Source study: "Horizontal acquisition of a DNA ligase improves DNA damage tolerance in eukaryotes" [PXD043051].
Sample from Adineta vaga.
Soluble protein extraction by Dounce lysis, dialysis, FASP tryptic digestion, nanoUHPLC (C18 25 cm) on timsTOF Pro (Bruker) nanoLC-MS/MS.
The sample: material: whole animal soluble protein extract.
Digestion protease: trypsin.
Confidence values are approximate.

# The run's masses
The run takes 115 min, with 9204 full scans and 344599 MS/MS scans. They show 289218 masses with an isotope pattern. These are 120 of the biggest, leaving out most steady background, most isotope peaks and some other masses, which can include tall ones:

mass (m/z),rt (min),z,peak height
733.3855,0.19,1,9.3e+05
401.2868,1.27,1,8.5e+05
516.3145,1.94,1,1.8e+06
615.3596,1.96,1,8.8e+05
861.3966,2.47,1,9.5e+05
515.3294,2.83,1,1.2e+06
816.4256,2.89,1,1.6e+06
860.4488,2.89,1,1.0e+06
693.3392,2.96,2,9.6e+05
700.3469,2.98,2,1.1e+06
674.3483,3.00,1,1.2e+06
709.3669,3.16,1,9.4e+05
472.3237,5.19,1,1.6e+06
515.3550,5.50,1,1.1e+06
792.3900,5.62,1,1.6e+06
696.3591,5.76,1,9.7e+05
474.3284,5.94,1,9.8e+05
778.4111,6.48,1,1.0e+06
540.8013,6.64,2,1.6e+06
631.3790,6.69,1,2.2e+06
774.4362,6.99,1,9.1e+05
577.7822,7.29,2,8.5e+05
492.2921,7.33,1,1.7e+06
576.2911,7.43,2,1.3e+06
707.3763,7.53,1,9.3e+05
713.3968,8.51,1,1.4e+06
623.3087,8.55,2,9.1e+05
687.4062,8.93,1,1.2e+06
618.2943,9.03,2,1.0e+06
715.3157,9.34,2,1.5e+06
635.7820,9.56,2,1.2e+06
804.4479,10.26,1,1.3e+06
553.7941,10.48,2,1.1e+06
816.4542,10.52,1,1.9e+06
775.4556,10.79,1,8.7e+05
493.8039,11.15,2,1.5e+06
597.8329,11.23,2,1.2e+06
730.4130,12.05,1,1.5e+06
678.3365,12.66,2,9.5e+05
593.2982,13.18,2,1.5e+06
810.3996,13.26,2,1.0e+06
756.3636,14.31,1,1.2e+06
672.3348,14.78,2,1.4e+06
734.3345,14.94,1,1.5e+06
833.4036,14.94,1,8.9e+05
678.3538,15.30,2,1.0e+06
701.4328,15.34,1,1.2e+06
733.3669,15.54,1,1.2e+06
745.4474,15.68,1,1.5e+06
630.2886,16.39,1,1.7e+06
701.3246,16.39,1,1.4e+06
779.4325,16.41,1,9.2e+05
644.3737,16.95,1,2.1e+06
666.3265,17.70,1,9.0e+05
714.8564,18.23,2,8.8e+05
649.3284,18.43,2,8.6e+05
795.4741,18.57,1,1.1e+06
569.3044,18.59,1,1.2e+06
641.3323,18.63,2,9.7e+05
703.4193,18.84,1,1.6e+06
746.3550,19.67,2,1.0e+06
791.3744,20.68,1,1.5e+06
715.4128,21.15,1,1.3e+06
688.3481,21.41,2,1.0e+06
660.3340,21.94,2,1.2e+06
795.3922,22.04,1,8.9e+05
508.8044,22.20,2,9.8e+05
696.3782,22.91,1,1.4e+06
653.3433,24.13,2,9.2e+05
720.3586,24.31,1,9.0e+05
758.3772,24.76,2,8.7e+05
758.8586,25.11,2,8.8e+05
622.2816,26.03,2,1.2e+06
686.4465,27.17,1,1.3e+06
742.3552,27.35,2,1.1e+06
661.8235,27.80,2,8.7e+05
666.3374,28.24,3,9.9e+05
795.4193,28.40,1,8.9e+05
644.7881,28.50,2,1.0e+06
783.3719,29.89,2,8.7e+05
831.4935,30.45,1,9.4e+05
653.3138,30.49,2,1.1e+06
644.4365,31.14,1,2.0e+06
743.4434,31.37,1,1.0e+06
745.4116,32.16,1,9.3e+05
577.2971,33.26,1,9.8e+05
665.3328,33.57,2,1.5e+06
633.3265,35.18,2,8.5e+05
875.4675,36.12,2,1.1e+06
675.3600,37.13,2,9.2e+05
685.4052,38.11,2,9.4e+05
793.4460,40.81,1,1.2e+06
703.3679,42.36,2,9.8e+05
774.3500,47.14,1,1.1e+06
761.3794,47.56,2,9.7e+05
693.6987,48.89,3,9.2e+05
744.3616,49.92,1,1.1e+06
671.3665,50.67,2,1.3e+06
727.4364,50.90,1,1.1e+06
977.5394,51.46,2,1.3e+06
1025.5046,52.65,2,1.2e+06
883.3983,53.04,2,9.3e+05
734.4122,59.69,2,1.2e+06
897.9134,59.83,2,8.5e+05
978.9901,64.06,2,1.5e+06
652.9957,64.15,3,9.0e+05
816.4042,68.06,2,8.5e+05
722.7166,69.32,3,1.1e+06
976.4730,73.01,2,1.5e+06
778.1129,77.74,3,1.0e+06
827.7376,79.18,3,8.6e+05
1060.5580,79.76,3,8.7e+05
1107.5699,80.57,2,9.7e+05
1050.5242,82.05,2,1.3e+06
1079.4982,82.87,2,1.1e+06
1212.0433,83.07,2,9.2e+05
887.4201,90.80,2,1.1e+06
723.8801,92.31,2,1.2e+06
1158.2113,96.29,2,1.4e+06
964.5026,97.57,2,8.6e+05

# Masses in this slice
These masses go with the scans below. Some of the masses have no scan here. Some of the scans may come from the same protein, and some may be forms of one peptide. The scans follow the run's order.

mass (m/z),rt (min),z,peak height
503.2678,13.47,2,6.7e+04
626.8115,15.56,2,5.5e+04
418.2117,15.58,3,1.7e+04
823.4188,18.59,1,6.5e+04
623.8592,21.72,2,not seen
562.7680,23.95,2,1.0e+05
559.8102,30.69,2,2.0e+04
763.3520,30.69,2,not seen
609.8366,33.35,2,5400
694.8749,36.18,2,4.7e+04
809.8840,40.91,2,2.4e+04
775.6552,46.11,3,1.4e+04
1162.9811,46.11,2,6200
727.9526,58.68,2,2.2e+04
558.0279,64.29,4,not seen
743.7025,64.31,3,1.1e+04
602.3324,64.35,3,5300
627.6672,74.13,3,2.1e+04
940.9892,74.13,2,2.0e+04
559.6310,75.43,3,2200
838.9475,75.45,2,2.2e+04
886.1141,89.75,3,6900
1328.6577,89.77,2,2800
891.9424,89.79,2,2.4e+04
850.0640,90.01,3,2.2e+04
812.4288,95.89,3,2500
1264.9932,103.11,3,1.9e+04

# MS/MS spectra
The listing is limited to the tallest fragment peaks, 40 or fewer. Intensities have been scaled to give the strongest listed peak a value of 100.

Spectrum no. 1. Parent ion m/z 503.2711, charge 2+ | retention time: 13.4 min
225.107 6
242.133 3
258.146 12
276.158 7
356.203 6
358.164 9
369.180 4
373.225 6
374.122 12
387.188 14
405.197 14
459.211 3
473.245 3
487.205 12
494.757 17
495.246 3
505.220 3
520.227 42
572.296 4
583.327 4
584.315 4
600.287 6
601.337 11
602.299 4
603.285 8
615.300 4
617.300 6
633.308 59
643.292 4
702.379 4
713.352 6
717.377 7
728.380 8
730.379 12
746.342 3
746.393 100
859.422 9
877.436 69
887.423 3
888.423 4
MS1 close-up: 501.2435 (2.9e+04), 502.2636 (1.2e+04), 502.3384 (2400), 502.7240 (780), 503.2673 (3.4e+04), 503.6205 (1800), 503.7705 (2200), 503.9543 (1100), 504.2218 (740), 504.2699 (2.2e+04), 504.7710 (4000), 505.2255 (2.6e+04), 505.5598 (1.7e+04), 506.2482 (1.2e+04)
Top candidate: KMIIDEEK
Conf.: 99%
Protein: Uncharacterized protein (EDS130_LOCUS14575, A0A814ED44, Adineta ricciae)
What each peak is: b2-18 242.13, y2-18 258.15, y2 276.16, b3-17 356.20, internal IDE 358.16, b3 373.23, internal DEE 374.12, y3-18 387.19, y3 405.20, internal MIID 473.25, internal IDEE 487.21, parent-17^2+ 494.76, y4 520.23, b5-18 583.33, b5-17 584.32, b5 601.34, y5-18 615.30, y5 633.31, b6-17 713.35, y6-18 728.38, b6 730.38, y6 746.39, b7 859.42, y7 877.44

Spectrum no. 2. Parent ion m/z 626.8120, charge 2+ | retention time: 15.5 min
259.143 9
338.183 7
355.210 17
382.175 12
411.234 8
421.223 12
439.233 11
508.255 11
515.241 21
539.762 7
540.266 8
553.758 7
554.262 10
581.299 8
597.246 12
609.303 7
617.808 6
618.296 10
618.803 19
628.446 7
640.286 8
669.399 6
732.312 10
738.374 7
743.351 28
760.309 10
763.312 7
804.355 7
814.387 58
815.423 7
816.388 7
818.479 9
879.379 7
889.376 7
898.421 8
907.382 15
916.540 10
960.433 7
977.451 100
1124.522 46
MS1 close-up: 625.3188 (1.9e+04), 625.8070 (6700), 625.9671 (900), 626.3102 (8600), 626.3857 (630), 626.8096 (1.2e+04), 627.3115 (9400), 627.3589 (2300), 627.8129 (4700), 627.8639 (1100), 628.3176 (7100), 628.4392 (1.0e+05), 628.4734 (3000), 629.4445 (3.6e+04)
Top candidate: KFYADLC(cam)HAK
Conf.: 99%
Protein: Uncharacterized protein (EDS130_LOCUS14575, A0A814ED44, Adineta ricciae)
What each peak is: b2-17 259.14, y3-17 338.18, y3 355.21, internal FYA 382.18, a3 411.23, b3-18 421.22, b3 439.23, y4 515.24, b9^2+ 553.76, parent-18^2+ 617.81, parent-17^2+ 618.30, b6 738.37, y6 743.35, y7 814.39, b7 898.42, y8-17 960.43, y8 977.45, y9 1124.52

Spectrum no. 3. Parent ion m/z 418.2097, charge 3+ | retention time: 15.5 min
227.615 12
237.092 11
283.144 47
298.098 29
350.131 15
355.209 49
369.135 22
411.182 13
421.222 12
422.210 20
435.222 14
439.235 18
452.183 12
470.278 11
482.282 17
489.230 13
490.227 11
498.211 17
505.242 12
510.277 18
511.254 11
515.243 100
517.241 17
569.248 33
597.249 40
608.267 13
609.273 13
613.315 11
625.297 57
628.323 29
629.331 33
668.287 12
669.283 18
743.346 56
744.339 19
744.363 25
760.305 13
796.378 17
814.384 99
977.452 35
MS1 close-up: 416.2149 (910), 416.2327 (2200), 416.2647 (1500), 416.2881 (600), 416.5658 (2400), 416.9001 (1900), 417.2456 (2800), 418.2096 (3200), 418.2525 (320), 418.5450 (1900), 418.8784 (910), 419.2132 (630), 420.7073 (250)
The same neutral mass as scan 2, in a different charge state and at about the same time. Shared peaks include that scan's b3, y3, y4, y6, y7 and y8.
Top candidate: KFYADLC(cam)HAK
Conf.: 99%
Protein: Uncharacterized protein (EDS130_LOCUS14575, A0A814ED44, Adineta ricciae)
What each peak is: internal C(cam)H 298.10, y3 355.21, internal C(cam)HA 369.14, internal LC(cam)H 411.18, b3-18 421.22, b3-17 422.21, b3 439.24, y8^2+ 489.23, y4-17 498.21, b4 510.28, y4 515.24, b5-17 608.27, b5 625.30, y5 628.32, y6 743.35, y7-18 796.38, y7 814.38, y8 977.45

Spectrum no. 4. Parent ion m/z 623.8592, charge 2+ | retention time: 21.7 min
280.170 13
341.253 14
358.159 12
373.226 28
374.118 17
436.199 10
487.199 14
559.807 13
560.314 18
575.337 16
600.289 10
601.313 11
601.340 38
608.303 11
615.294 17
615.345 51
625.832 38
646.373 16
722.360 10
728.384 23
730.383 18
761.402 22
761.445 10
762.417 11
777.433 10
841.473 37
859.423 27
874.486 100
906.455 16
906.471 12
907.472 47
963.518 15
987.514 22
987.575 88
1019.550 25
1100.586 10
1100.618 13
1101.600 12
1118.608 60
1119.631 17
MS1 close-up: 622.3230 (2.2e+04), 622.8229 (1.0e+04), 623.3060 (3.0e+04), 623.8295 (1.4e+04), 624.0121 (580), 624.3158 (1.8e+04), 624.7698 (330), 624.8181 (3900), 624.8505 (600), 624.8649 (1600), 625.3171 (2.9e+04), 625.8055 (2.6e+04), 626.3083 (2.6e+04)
Against scan 1, the neutral mass is about 241.18 Da heavier. Recurring here: scan 1's b3, b5, b6 and b7. Shifted by that mass: that scan's y3 to 646.37 (y5 here), y4 to 761.40 (y6 here), y5 to 874.49 (y7 here), y6 to 987.58 (y8 here), y7 to 1118.61 (y9 here).
Top candidate: KMIIDEEKIK
Conf.: 99%
Protein: Uncharacterized protein (EDS130_LOCUS14575, A0A814ED44, Adineta ricciae)
What each peak is: internal IDE 358.16, b3 373.23, internal DEE 374.12, internal IDEE 487.20, y9^2+ 559.81, b5 601.34, parent-17^2+ 615.35, y5 646.37, b6 730.38, y6 761.40, b7 859.42, y7 874.49, b8 987.51, y8 987.58, b9 1100.62, y9-17 1101.60, y9 1118.61

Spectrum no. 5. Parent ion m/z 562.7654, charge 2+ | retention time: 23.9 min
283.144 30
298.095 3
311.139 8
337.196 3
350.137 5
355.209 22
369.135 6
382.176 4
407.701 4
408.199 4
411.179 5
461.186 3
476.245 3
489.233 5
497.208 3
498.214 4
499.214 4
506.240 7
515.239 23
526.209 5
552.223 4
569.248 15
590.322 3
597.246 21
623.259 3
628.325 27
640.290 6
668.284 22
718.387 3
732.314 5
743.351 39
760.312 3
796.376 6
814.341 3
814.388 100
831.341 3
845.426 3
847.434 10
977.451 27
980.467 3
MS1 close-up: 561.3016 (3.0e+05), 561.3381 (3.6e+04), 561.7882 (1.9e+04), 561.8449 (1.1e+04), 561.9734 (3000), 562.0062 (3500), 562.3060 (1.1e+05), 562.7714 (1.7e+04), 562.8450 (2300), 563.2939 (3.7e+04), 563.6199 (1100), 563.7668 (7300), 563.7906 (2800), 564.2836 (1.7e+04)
Against scan 3, the neutral mass is about 128.09 Da lighter. Shared peaks include that scan's y3, y4, y5, y6, y7, y8 and y8^2+. Shifted by that mass: that scan's b3 to 311.14 (b2 here), b4 to 382.18 (b3 here), b5 to 497.21 (b4 here).
Top candidate: FYADLC(cam)HAK
Conf.: 99%
Protein: Uncharacterized protein (EDS130_LOCUS14575, A0A814ED44, Adineta ricciae)
What each peak is: a2 283.14, internal C(cam)H 298.10, b2 311.14, y3-18 337.20, internal YAD 350.14, y3 355.21, internal C(cam)HA 369.14, b3 382.18, y7^2+ 407.70, y7^2+ isotope 408.20, internal LC(cam)H 411.18, y8^2+ 489.23, b4 497.21, y4-17 498.21, y4 515.24, internal DLC(cam)H 526.21, y5 628.33, y6 743.35, y7-18 796.38, y7 814.39, y8 977.45

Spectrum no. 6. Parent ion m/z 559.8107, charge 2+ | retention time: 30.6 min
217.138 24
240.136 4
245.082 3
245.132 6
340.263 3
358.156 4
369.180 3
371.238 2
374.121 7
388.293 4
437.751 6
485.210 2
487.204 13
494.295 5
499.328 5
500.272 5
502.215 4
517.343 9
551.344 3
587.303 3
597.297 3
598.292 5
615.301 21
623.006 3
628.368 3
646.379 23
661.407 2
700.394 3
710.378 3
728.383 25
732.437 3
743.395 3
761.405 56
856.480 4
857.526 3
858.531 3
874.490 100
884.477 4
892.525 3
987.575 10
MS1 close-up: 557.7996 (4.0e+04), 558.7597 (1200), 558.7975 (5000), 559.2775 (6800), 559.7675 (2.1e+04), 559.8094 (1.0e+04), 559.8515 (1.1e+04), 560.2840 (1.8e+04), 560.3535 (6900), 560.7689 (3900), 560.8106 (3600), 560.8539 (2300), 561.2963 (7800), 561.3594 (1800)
Relative to scan 4, this peptide measures about 128.10 Da lighter. Recurring here: that scan's y5, y6, y7 and y8. Moved by the same mass: scan 4's b3 to 245.13 (b2 here).
Top candidate: MIIDEEKIK
Conf.: 99%
Protein: Uncharacterized protein (EDS130_LOCUS14575, A0A814ED44, Adineta ricciae)
What each peak is: a2 217.14, b2 245.13, internal DEE 374.12, y3 388.29, y7^2+ 437.75, internal IDEE 487.20, y8^2+ 494.30, y4-18 499.33, internal EEKI 500.27, internal DEEK 502.22, y4 517.34, y5-18 628.37, y5 646.38, y6-18 743.40, y6 761.41, y7-18 856.48, y7 874.49, y8 987.58

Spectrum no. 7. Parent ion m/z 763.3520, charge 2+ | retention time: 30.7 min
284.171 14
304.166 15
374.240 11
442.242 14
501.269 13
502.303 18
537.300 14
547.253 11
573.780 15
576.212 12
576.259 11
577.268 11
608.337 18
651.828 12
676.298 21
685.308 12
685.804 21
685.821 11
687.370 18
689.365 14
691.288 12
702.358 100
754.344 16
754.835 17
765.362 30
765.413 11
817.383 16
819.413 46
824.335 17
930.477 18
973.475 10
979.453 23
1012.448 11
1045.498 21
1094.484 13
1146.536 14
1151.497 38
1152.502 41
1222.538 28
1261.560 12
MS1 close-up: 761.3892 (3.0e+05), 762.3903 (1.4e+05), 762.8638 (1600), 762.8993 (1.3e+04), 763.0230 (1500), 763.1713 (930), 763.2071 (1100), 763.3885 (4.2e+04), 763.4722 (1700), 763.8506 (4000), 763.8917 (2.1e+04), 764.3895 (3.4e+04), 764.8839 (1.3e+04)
Top candidate: YTDTDLDPYSAHK
Conf.: 90%
Protein: Cytochrome b5 heme-binding domain-containing protein (EDS130_LOCUS3871, A0A813RFI4, Adineta ricciae)
What each peak is: y2 284.17, y4 442.24, y10^2+ 573.78, b6-18 691.29, y6 702.36, parent-18^2+ 754.34, parent-17^2+ 754.84, y7 817.38, b7 824.34, y8 930.48, y9 1045.50, y10 1146.54, y11 1261.56

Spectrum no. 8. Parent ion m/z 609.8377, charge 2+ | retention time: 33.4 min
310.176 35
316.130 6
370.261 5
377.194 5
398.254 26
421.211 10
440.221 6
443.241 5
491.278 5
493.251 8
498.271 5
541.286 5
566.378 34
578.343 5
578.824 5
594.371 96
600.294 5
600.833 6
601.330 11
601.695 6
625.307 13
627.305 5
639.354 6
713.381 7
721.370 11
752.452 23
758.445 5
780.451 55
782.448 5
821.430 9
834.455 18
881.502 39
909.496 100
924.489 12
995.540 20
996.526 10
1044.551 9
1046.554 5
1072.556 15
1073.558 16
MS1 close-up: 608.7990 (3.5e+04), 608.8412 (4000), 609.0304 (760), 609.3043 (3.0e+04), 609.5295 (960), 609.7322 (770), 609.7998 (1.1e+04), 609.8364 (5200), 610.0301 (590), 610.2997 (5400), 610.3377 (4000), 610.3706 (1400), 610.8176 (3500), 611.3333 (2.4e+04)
Top candidate: RQLPVWEYK
Conf.: 98%
Protein: RNA helicase (IZO911_LOCUS11350, A0A813YGP2, Adineta steineri)
What each peak is: y2 310.18, internal WE 316.13, a3 370.26, b3 398.25, y3-18 421.21, a5 566.38, b5 594.37, parent-18^2+ 600.83, parent-17^2+ 601.33, y4 625.31, a6 752.45, b6 780.45, y6 821.43, a7 881.50, b7 909.50, y8-18 1044.55, b8 1072.56, b8 isotope 1073.56

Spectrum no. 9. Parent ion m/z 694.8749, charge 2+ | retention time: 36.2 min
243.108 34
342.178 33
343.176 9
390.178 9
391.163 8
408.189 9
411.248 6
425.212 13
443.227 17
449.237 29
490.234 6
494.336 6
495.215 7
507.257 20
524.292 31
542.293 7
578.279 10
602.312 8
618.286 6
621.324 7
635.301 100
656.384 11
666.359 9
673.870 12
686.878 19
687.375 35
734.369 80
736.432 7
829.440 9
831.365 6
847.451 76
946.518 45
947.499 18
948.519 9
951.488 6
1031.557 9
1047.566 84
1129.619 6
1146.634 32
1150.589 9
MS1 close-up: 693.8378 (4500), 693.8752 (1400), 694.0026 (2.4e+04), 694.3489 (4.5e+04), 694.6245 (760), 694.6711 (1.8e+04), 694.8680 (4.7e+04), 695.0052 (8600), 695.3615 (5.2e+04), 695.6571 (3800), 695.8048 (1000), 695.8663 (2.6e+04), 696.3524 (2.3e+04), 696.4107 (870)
Top candidate: NQVTVLVGETGSGK
Conf.: 99%
Protein: RNA helicase (IZO911_LOCUS11350, A0A813YGP2, Adineta steineri)
What each peak is: b2 243.11, b3 342.18, b4-18 425.21, b4 443.23, y5 449.24, y11^2+ 524.29, b5 542.29, y6 578.28, y7 635.30, y8 734.37, b7-18 736.43, y9-18 829.44, y9 847.45, y10 946.52, y11 1047.57, y12-17 1129.62, y12 1146.63

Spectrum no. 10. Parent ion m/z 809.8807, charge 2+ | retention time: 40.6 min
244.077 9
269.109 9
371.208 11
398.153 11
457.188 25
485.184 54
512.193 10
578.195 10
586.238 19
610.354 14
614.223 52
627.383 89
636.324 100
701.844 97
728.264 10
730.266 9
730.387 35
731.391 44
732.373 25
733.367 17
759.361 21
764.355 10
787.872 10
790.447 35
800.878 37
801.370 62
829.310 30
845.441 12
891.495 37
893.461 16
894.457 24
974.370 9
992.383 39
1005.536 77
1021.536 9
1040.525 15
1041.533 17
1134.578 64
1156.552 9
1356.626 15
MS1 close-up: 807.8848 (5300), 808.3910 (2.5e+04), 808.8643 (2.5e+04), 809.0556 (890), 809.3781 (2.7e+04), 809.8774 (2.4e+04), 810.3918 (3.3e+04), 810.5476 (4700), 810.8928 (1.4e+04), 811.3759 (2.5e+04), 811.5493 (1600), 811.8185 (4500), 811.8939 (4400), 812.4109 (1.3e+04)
Top candidate: SEMHENTYPEILR
Conf.: 99%
Protein: RNA helicase (IZO911_LOCUS11350, A0A813YGP2, Adineta steineri)
What each peak is: internal MH 269.11, a4 457.19, b4 485.18, internal MHEN 512.19, y5-17 610.35, b5 614.22, y5 627.38, y10^2+ 636.32, y11^2+ 701.84, b6 728.26, y6 790.45, parent-18^2+ 800.88, parent-17^2+ 801.37, b7 829.31, y7 891.50, b8-18 974.37, b8 992.38, y8 1005.54, y9 1134.58

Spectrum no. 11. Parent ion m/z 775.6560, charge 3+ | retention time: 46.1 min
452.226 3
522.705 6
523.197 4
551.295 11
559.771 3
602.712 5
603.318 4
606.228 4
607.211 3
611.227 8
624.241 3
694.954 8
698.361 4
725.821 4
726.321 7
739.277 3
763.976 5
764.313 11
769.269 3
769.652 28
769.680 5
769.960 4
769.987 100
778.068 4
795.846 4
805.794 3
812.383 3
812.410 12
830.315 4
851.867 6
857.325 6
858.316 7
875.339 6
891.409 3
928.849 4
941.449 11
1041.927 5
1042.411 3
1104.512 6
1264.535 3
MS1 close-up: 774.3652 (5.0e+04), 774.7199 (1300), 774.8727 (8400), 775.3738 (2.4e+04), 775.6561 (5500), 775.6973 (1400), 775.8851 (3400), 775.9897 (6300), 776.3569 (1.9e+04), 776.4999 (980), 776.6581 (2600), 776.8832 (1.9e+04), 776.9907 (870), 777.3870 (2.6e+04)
Top candidate: QNHEDNHWC(cam)YENFVNYR
Conf.: 99%
Protein: a variant or close relative of RNA helicase (IZO911_LOCUS11350, A0A813YGP2, Adineta steineri)
What each peak is: y3 452.23, b8-17^2+ 522.71, y4 551.30, b9-17^2+ 602.71, b5-18 606.23, b5-17 607.21, b9^2+ 611.23, b5 624.24, y15^3+ 694.95, y5 698.36, y10^2+ 725.82, y10^2+ isotope 726.32, parent-18^3+ 769.65, parent-17^3+ 769.99, b12-17^2+ 805.79, y6 812.41, b7-18 857.33, b7-17 858.32, b7 875.34, b14-17^2+ 928.85, y7 941.45, y15^2+ 1041.93, y8 1104.51, y9 1264.54

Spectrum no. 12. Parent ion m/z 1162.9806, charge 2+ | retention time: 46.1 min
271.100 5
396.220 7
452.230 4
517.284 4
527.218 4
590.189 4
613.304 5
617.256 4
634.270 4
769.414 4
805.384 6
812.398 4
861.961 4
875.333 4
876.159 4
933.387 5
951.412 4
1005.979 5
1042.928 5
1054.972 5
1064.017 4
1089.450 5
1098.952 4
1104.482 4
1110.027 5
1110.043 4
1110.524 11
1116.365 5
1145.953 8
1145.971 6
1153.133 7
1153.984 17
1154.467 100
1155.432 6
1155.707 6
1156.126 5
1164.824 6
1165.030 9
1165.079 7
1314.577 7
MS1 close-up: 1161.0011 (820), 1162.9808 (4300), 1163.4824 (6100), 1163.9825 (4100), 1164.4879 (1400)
The same neutral mass as scan 11, at another charge and at about the same time. The peaks in common include scan 11's b7, y3 and y6.
Top candidate: QNHEDNHWC(cam)YENFVNYR
Conf.: 90%
Protein: a variant or close relative of RNA helicase (IZO911_LOCUS11350, A0A813YGP2, Adineta steineri)
What each peak is: y3 452.23, y6 812.40, b7 875.33, y16^2+ 1098.95, parent-18^2+ 1153.98, parent-17^2+ 1154.47

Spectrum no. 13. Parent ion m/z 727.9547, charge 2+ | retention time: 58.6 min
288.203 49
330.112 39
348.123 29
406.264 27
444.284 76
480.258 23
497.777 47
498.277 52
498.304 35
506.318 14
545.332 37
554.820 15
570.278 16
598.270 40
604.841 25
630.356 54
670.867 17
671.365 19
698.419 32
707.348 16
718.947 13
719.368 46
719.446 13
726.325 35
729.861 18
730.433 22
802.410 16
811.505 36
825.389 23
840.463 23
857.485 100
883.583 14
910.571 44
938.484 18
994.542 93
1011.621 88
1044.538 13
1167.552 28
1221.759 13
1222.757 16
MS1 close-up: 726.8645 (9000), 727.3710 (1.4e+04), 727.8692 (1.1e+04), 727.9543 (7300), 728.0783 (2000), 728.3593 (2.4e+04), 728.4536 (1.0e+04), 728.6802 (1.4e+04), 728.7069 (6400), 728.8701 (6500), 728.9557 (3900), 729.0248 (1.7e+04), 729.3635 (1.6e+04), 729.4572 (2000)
Top candidate: IRVESLLVTPISK
Conf.: 99%
Protein: RNA helicase (IZO911_LOCUS11350, A0A813YGP2, Adineta steineri)
What each peak is: y4 444.28, b4 498.30, b9^2+ 506.32, y5 545.33, b6 698.42, parent-18^2+ 718.95, parent-17^2+ 719.45, b7 811.51, b8 910.57, b9 1011.62, b11 1221.76, b11 isotope 1222.76
Probably co-isolated: DMTIHQVLNDIR (2+, m/z 727.88): y2 288.20, b3 348.12, b5 598.27, y5 630.36, b6 726.33, b7 825.39, y7 857.49, b8 938.48, y8 994.54, b10 1167.55

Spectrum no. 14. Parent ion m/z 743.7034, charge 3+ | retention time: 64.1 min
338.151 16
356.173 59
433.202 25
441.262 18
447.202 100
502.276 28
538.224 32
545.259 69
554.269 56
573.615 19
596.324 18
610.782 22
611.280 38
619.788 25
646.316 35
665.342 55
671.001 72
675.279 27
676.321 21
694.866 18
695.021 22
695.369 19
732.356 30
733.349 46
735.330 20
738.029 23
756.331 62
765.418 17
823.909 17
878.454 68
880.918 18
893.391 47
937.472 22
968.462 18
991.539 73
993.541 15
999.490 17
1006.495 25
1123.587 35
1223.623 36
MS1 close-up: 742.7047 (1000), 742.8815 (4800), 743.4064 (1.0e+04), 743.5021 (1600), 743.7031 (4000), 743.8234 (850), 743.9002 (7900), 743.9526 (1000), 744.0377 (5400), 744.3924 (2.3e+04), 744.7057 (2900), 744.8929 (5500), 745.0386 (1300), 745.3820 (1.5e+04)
Top candidate: FAHIDGDHLTMLNVYHAFK
Conf.: 99%
Protein: RNA helicase (IZO911_LOCUS11350, A0A813YGP2, Adineta steineri)
What each peak is: b3 356.17, b8^2+ 447.20, y4 502.28, b10-18^2+ 545.26, b10^2+ 554.27, b11-18^2+ 610.78, b11^2+ 619.79, y5 665.34, y17^3+ 671.00, b12^2+ 676.32, b13^2+ 733.35, parent-17^3+ 738.03, b7 756.33, y7 878.45, y15^2+ 880.92, b8 893.39, y16^2+ 937.47, b17^2+ 968.46, y8 991.54, y10 1223.62

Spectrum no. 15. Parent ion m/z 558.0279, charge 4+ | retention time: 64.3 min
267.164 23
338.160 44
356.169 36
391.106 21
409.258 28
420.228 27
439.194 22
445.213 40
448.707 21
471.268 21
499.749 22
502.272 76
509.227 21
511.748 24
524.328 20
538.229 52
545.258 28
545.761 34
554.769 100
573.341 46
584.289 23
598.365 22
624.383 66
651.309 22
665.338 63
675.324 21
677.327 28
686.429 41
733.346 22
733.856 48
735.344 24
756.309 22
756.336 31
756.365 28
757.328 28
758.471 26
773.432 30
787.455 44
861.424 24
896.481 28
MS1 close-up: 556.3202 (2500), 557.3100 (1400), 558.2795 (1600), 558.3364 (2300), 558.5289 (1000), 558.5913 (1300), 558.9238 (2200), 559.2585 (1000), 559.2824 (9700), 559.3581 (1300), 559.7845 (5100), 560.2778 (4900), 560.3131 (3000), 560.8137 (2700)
Same neutral mass as scan 14, at another charge and at about the same time. Recurring here: scan 14's b3, b7, b13^2+, y4 and y5.
Top candidate: FAHIDGDHLTMLNVYHAFK
Conf.: 90%
Protein: RNA helicase (IZO911_LOCUS11350, A0A813YGP2, Adineta steineri)
What each peak is: b3-18 338.16, b3 356.17, y4 502.27, b10-18^2+ 545.26, b10-18^2+ isotope 545.76, b5 584.29, y5 665.34, b13^2+ 733.35, b7 756.34, y7-17 861.42

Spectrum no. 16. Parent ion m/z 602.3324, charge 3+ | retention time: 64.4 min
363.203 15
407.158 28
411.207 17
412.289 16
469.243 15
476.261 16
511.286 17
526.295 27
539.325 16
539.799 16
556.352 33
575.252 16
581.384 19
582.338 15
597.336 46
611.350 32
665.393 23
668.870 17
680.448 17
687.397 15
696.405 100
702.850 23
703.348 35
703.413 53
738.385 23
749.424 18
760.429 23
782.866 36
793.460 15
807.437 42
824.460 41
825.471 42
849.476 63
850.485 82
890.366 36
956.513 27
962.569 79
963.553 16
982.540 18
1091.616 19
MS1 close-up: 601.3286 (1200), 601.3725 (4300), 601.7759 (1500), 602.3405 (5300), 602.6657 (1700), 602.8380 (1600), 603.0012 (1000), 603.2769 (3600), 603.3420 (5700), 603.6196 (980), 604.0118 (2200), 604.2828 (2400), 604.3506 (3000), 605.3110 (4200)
Top candidate: KALVSGFFMQVAHLEK
Conf.: 99%
Protein: RNA helicase (IZO911_LOCUS11350, A0A813YGP2, Adineta steineri)
What each peak is: b4 412.29, y8-18^2+ 469.24, y4 526.30, b6-17 539.33, b6 556.35, y5 597.34, y6 696.41, b7 703.41, y13-17^2+ 738.39, y7-17 807.44, y7 824.46, y7 isotope 825.47, b8 850.49

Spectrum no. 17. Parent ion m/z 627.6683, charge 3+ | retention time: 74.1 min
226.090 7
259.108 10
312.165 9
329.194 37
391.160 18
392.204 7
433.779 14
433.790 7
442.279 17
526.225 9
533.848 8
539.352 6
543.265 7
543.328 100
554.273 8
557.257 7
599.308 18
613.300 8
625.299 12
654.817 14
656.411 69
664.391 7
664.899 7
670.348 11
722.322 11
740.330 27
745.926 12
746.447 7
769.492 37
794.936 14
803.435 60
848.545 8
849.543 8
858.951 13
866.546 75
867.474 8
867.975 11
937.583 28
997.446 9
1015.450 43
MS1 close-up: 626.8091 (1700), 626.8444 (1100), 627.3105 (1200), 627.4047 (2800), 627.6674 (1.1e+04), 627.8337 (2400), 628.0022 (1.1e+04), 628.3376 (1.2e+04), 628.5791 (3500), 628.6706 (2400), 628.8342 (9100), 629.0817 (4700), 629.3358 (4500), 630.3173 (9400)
Top candidate: FQDYFDKAPLLTIPGR
Conf.: 99%
Protein: RNA helicase (IZO911_LOCUS11350, A0A813YGP2, Adineta steineri)
What each peak is: b2-17 259.11, y3-17 312.17, y3 329.19, b3 391.16, y8^2+ 433.78, y4 442.28, y5 543.33, b10^2+ 613.30, y6 656.41, y12^2+ 664.39, y12^2+ isotope 664.90, y13^2+ 745.93, y7 769.49, y14-17^2+ 794.94, y14^2+ 803.44, y8-18 848.55, y8-18 isotope 849.54, y15-17^2+ 858.95, y8 866.55, y15^2+ 867.47, y15^2+ isotope 867.98, y9 937.58, b8-18 997.45, b8 1015.45

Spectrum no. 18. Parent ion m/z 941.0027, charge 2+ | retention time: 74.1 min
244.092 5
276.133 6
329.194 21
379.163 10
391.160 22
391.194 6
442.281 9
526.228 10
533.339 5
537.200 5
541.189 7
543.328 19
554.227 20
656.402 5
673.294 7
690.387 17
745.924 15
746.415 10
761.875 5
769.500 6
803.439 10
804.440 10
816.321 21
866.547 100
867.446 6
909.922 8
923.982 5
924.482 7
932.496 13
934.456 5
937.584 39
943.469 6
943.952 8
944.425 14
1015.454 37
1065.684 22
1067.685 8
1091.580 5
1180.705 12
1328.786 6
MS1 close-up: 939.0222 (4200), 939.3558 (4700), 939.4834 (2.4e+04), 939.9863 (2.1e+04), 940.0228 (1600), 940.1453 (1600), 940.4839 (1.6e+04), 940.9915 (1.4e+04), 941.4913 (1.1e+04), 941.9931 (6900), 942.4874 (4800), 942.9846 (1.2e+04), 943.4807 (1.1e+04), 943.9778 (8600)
The same neutral mass as scan 17, in a different charge state and at about the same time. Shared peaks include that scan's y4, y5, y6, y7, y8, y9, y13^2+ and y14^2+.
Top candidate: FQDYFDKAPLLTIPGR
Conf.: 99%
Protein: RNA helicase (IZO911_LOCUS11350, A0A813YGP2, Adineta steineri)
What each peak is: internal QD 244.09, b2 276.13, y3 329.19, b3 391.16, y4 442.28, a4 526.23, y10^2+ 533.34, b4-17 537.20, y5 543.33, b4 554.23, y6 656.40, y13^2+ 745.92, y7 769.50, y14^2+ 803.44, b6 816.32, y8 866.55, parent-17^2+ 932.50, y9 937.58, b7 944.43, b8 1015.45, y10 1065.68, y11 1180.71

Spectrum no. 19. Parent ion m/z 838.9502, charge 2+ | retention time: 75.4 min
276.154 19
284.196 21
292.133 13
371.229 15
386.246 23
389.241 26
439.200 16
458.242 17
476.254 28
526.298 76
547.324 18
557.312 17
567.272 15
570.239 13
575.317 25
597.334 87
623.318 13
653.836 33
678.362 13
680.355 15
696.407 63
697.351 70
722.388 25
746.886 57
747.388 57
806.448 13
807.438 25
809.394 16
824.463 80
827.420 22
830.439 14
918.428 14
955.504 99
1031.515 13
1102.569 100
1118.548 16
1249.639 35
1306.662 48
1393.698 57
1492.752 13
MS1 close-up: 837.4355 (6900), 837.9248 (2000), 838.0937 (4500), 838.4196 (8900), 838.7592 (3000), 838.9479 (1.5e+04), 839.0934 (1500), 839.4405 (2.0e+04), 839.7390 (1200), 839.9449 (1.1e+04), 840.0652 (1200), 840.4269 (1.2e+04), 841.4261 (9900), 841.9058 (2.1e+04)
Compared with scan 16, the neutral mass is about 128.09 Da lighter. Shared peaks include that scan's y4, y5, y6 and y7. Shifted by that mass: scan 16's b4 to 284.20 (b3 here), b7 to 575.32 (b6 here), b8 to 722.39 (b7 here).
Top candidate: ALVSGFFMQVAHLEK
Conf.: 99%
Protein: RNA helicase (IZO911_LOCUS11350, A0A813YGP2, Adineta steineri)
What each peak is: y2 276.15, b3 284.20, b4 371.23, y3 389.24, internal SGFF 439.20, y4 526.30, a6 547.32, b6-18 557.31, b6 575.32, y5 597.33, y11^2+ 653.84, y6 696.41, y12^2+ 697.35, b7 722.39, y13^2+ 746.89, y13^2+ isotope 747.39, y7-18 806.45, y7-17 807.44, y7 824.46, parent-17^2+ 830.44, y8 955.50, y9 1102.57, y10 1249.64, y11 1306.66, y12 1393.70, y13 1492.75

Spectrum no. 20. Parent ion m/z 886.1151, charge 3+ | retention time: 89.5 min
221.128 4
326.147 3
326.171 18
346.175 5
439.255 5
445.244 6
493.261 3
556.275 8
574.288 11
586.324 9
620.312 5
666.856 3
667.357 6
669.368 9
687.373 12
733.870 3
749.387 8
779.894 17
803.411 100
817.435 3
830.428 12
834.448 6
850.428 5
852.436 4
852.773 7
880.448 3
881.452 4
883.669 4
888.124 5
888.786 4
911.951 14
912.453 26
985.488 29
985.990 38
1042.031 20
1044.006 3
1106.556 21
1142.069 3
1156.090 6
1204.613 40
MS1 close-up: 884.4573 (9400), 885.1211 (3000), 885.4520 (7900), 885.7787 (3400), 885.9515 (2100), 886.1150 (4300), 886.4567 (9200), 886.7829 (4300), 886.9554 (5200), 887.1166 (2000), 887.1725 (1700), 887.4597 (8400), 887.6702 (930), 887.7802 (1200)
Top candidate: TFPVEIFYTPEPERDYLEAAIR
Conf.: 90%
Protein: RNA helicase (IZO911_LOCUS11350, A0A813YGP2, Adineta steineri)
What each peak is: a2 221.13, internal PVE 326.17, b3 346.18, internal PVEI 439.26, b4 445.24, b5-18 556.28, b5 574.29, internal PVEIF 586.32, y11^2+ 666.86, b6-18 669.37, b6 687.37, internal PVEIFY 749.39, y13^2+ 779.89, y20^3+ 803.41, y14^2+ 830.43, b7 834.45, y21^3+ 852.44, y21^3+ isotope 852.77, parent-17^3+ 880.45, y15^2+ 911.95, y15^2+ isotope 912.45, y16^2+ 985.49, y16^2+ isotope 985.99, y17^2+ 1042.03, y18^2+ 1106.56, y19^2+ 1156.09, y20^2+ 1204.61

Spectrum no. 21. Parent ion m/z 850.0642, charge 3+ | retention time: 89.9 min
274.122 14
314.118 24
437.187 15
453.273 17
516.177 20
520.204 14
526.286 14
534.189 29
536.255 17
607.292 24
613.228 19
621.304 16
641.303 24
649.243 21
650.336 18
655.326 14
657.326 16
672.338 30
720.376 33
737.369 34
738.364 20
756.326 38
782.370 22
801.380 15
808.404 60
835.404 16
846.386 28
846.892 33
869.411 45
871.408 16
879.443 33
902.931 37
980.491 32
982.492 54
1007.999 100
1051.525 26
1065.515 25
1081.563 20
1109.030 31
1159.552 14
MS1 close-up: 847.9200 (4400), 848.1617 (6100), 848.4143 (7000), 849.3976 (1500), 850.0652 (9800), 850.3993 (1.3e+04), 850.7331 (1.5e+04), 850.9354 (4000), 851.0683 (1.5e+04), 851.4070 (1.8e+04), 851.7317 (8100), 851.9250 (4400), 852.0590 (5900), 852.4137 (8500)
Top candidate: EAMSDPLLESYAC(cam)VLLDEAHER
Conf.: 99%
Protein: a variant or close relative of RNA helicase (IZO911_LOCUS11350, A0A813YGP2, Adineta steineri)
What each peak is: b3-18 314.12, internal PLLE 453.27, b5-18 516.18, b5 534.19, b6-18 613.23, y10^2+ 621.30, y5 641.30, y12^2+ 738.36, y6 756.33, y14^2+ 846.39, y14^2+ isotope 846.89, y7 869.41, y15^2+ 902.93, y8 982.49, y17^2+ 1008.00, y18^2+ 1065.52, y9 1081.56, y19^2+ 1109.03
Probably co-isolated: LC(cam)YVALDFEQEMATAASSSSLEK (3+, m/z 850.73): b2 274.12, b3 437.19, b4 536.26, b5 607.29, y6 650.34, b6 720.38, y7 737.37, y8 808.40, b7 835.40, y9 879.44, y10 980.49, y11 1051.53

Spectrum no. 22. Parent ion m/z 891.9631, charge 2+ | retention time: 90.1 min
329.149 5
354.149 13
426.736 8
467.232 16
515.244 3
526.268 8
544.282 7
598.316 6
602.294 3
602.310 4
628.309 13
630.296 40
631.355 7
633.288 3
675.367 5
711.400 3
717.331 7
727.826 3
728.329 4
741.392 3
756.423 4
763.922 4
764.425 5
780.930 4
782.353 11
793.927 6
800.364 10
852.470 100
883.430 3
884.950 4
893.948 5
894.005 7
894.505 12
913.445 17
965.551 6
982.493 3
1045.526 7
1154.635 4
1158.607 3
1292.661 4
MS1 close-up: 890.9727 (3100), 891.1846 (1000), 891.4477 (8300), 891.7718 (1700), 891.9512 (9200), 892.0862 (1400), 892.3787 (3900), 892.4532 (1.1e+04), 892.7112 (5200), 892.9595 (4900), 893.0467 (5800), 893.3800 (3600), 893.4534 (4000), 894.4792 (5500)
Top candidate: C(pyrocam)IPLYSTLPPNLQQR
Conf.: 75%
Also possible: anything else (confidence 25%)
Protein: RNA helicase (IZO911_LOCUS11350, A0A813YGP2, Adineta steineri), if the peptide is right
What each peak is: b3 354.15, y7^2+ 426.74, b4 467.23, b5 630.30, internal PLYSTL 675.37, b6 717.33, y13^2+ 763.92, y13^2+ isotope 764.43, b7-18 800.36, y7 852.47, b8-18 913.45, y8 965.55

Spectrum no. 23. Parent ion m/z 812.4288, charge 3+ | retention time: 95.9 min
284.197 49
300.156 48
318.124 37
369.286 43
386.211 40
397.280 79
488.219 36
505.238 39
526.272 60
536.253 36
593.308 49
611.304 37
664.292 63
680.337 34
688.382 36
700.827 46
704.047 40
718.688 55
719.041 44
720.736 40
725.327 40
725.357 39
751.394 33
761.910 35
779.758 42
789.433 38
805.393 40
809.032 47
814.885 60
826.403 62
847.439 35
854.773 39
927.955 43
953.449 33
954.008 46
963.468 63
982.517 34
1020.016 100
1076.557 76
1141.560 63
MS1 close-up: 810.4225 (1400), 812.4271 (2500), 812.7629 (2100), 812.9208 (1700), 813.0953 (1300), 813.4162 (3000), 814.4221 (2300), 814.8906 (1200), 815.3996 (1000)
Top candidate: ALVLIAGFIHDVSNFIDSHPGGR
Conf.: 90%
Protein: Cytochrome b5 heme-binding domain-containing protein (EDS130_LOCUS3871, A0A813RFI4, Adineta ricciae)
What each peak is: b3 284.20, a4 369.29, y4 386.21, b4 397.28, y13^2+ 700.83, y7 725.33, y17^2+ 927.96, y18^2+ 963.47, y19^2+ 1020.02, y20^2+ 1076.56

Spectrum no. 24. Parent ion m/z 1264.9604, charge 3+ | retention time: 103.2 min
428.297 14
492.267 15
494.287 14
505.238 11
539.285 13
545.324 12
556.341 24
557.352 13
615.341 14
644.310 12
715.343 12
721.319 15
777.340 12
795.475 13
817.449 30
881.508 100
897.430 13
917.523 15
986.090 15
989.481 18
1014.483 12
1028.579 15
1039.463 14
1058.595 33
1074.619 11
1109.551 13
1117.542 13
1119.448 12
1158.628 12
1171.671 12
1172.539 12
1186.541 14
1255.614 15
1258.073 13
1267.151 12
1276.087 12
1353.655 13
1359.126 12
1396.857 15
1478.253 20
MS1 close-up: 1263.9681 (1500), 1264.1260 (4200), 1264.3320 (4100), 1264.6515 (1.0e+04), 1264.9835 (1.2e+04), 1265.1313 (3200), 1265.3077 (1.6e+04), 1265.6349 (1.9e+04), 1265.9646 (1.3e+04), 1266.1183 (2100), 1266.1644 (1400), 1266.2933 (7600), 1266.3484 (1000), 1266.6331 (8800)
Top candidate: ALELLNYVAAIDDEGDLTELGSMMAEFPLDPQLAK
Conf.: 60%
Also possible: anything else (confidence 40%)
Protein: RNA helicase (IZO911_LOCUS11350, A0A813YGP2, Adineta steineri), if the peptide is right
What each peak is: y5 556.34, b7 817.45, y8 881.51, y18^2+ 989.48, y9 1028.58, b10 1058.60, b11 1171.67, y25-18^2+ 1359.13

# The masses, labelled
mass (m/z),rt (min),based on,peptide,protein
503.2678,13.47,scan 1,KMIIDEEK,Uncharacterized protein (A0A814ED44)
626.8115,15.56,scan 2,KFYADLC(cam)HAK,Uncharacterized protein (A0A814ED44)
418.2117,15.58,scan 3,KFYADLC(cam)HAK,Uncharacterized protein (A0A814ED44)
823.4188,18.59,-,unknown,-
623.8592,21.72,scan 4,KMIIDEEKIK,Uncharacterized protein (A0A814ED44)
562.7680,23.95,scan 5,FYADLC(cam)HAK,Uncharacterized protein (A0A814ED44)
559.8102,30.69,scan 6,MIIDEEKIK,Uncharacterized protein (A0A814ED44)
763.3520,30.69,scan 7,YTDTDLDPYSAHK,Cytochrome b5 heme-binding domain-containing protein (A0A813RFI4)
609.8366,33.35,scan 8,RQLPVWEYK,RNA helicase (A0A813YGP2)
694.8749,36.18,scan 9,NQVTVLVGETGSGK,RNA helicase (A0A813YGP2)
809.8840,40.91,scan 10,SEMHENTYPEILR,RNA helicase (A0A813YGP2)
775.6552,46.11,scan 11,QNHEDNHWC(cam)YENFVNYR,a variant or close relative of RNA helicase (A0A813YGP2)
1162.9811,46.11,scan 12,QNHEDNHWC(cam)YENFVNYR,a variant or close relative of RNA helicase (A0A813YGP2)
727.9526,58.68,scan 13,IRVESLLVTPISK,RNA helicase (A0A813YGP2)
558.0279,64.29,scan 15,FAHIDGDHLTMLNVYHAFK,RNA helicase (A0A813YGP2)
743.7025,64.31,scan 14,FAHIDGDHLTMLNVYHAFK,RNA helicase (A0A813YGP2)
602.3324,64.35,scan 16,KALVSGFFMQVAHLEK,RNA helicase (A0A813YGP2)
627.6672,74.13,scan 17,FQDYFDKAPLLTIPGR,RNA helicase (A0A813YGP2)
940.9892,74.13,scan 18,FQDYFDKAPLLTIPGR,RNA helicase (A0A813YGP2)
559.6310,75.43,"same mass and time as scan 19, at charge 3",ALVSGFFMQVAHLEK,RNA helicase (A0A813YGP2)
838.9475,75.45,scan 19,ALVSGFFMQVAHLEK,RNA helicase (A0A813YGP2)
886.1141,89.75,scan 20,TFPVEIFYTPEPERDYLEAAIR,RNA helicase (A0A813YGP2)
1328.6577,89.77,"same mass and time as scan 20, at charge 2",TFPVEIFYTPEPERDYLEAAIR,RNA helicase (A0A813YGP2)
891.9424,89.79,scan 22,C(pyrocam)IPLYSTLPPNLQQR (uncertain),"RNA helicase (A0A813YGP2), if the peptide is right"
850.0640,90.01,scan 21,EAMSDPLLESYAC(cam)VLLDEAHER,a variant or close relative of RNA helicase (A0A813YGP2)
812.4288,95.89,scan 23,ALVLIAGFIHDVSNFIDSHPGGR,Cytochrome b5 heme-binding domain-containing protein (A0A813RFI4)
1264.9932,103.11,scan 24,ALELLNYVAAIDDEGDLTELGSMMAEFPLDPQLAK (uncertain),"RNA helicase (A0A813YGP2), if the peptide is right"

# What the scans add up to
- Scans 1, 2, 3, 4, 5 and 6: 5 peptides of Uncharacterized protein (EDS130_LOCUS14575, A0A814ED44, Adineta ricciae). These scans cover residues 27-36 and 131-140 of its 176 residues.
- Scans 7 and 23: 2 peptides of Cytochrome b5 heme-binding domain-containing protein (EDS130_LOCUS3871, A0A813RFI4, Adineta ricciae). These scans cover residues 190-202 and 413-435 of its 497 residues.
- Scans 8, 9, 10, 11, 12, 13, 14, 15, 16, 17, 18, 19, 20 and 21: 11 peptides of RNA helicase (IZO911_LOCUS11350, A0A813YGP2, Adineta steineri) or of its close relatives. Scans 22 and 24 may belong here too.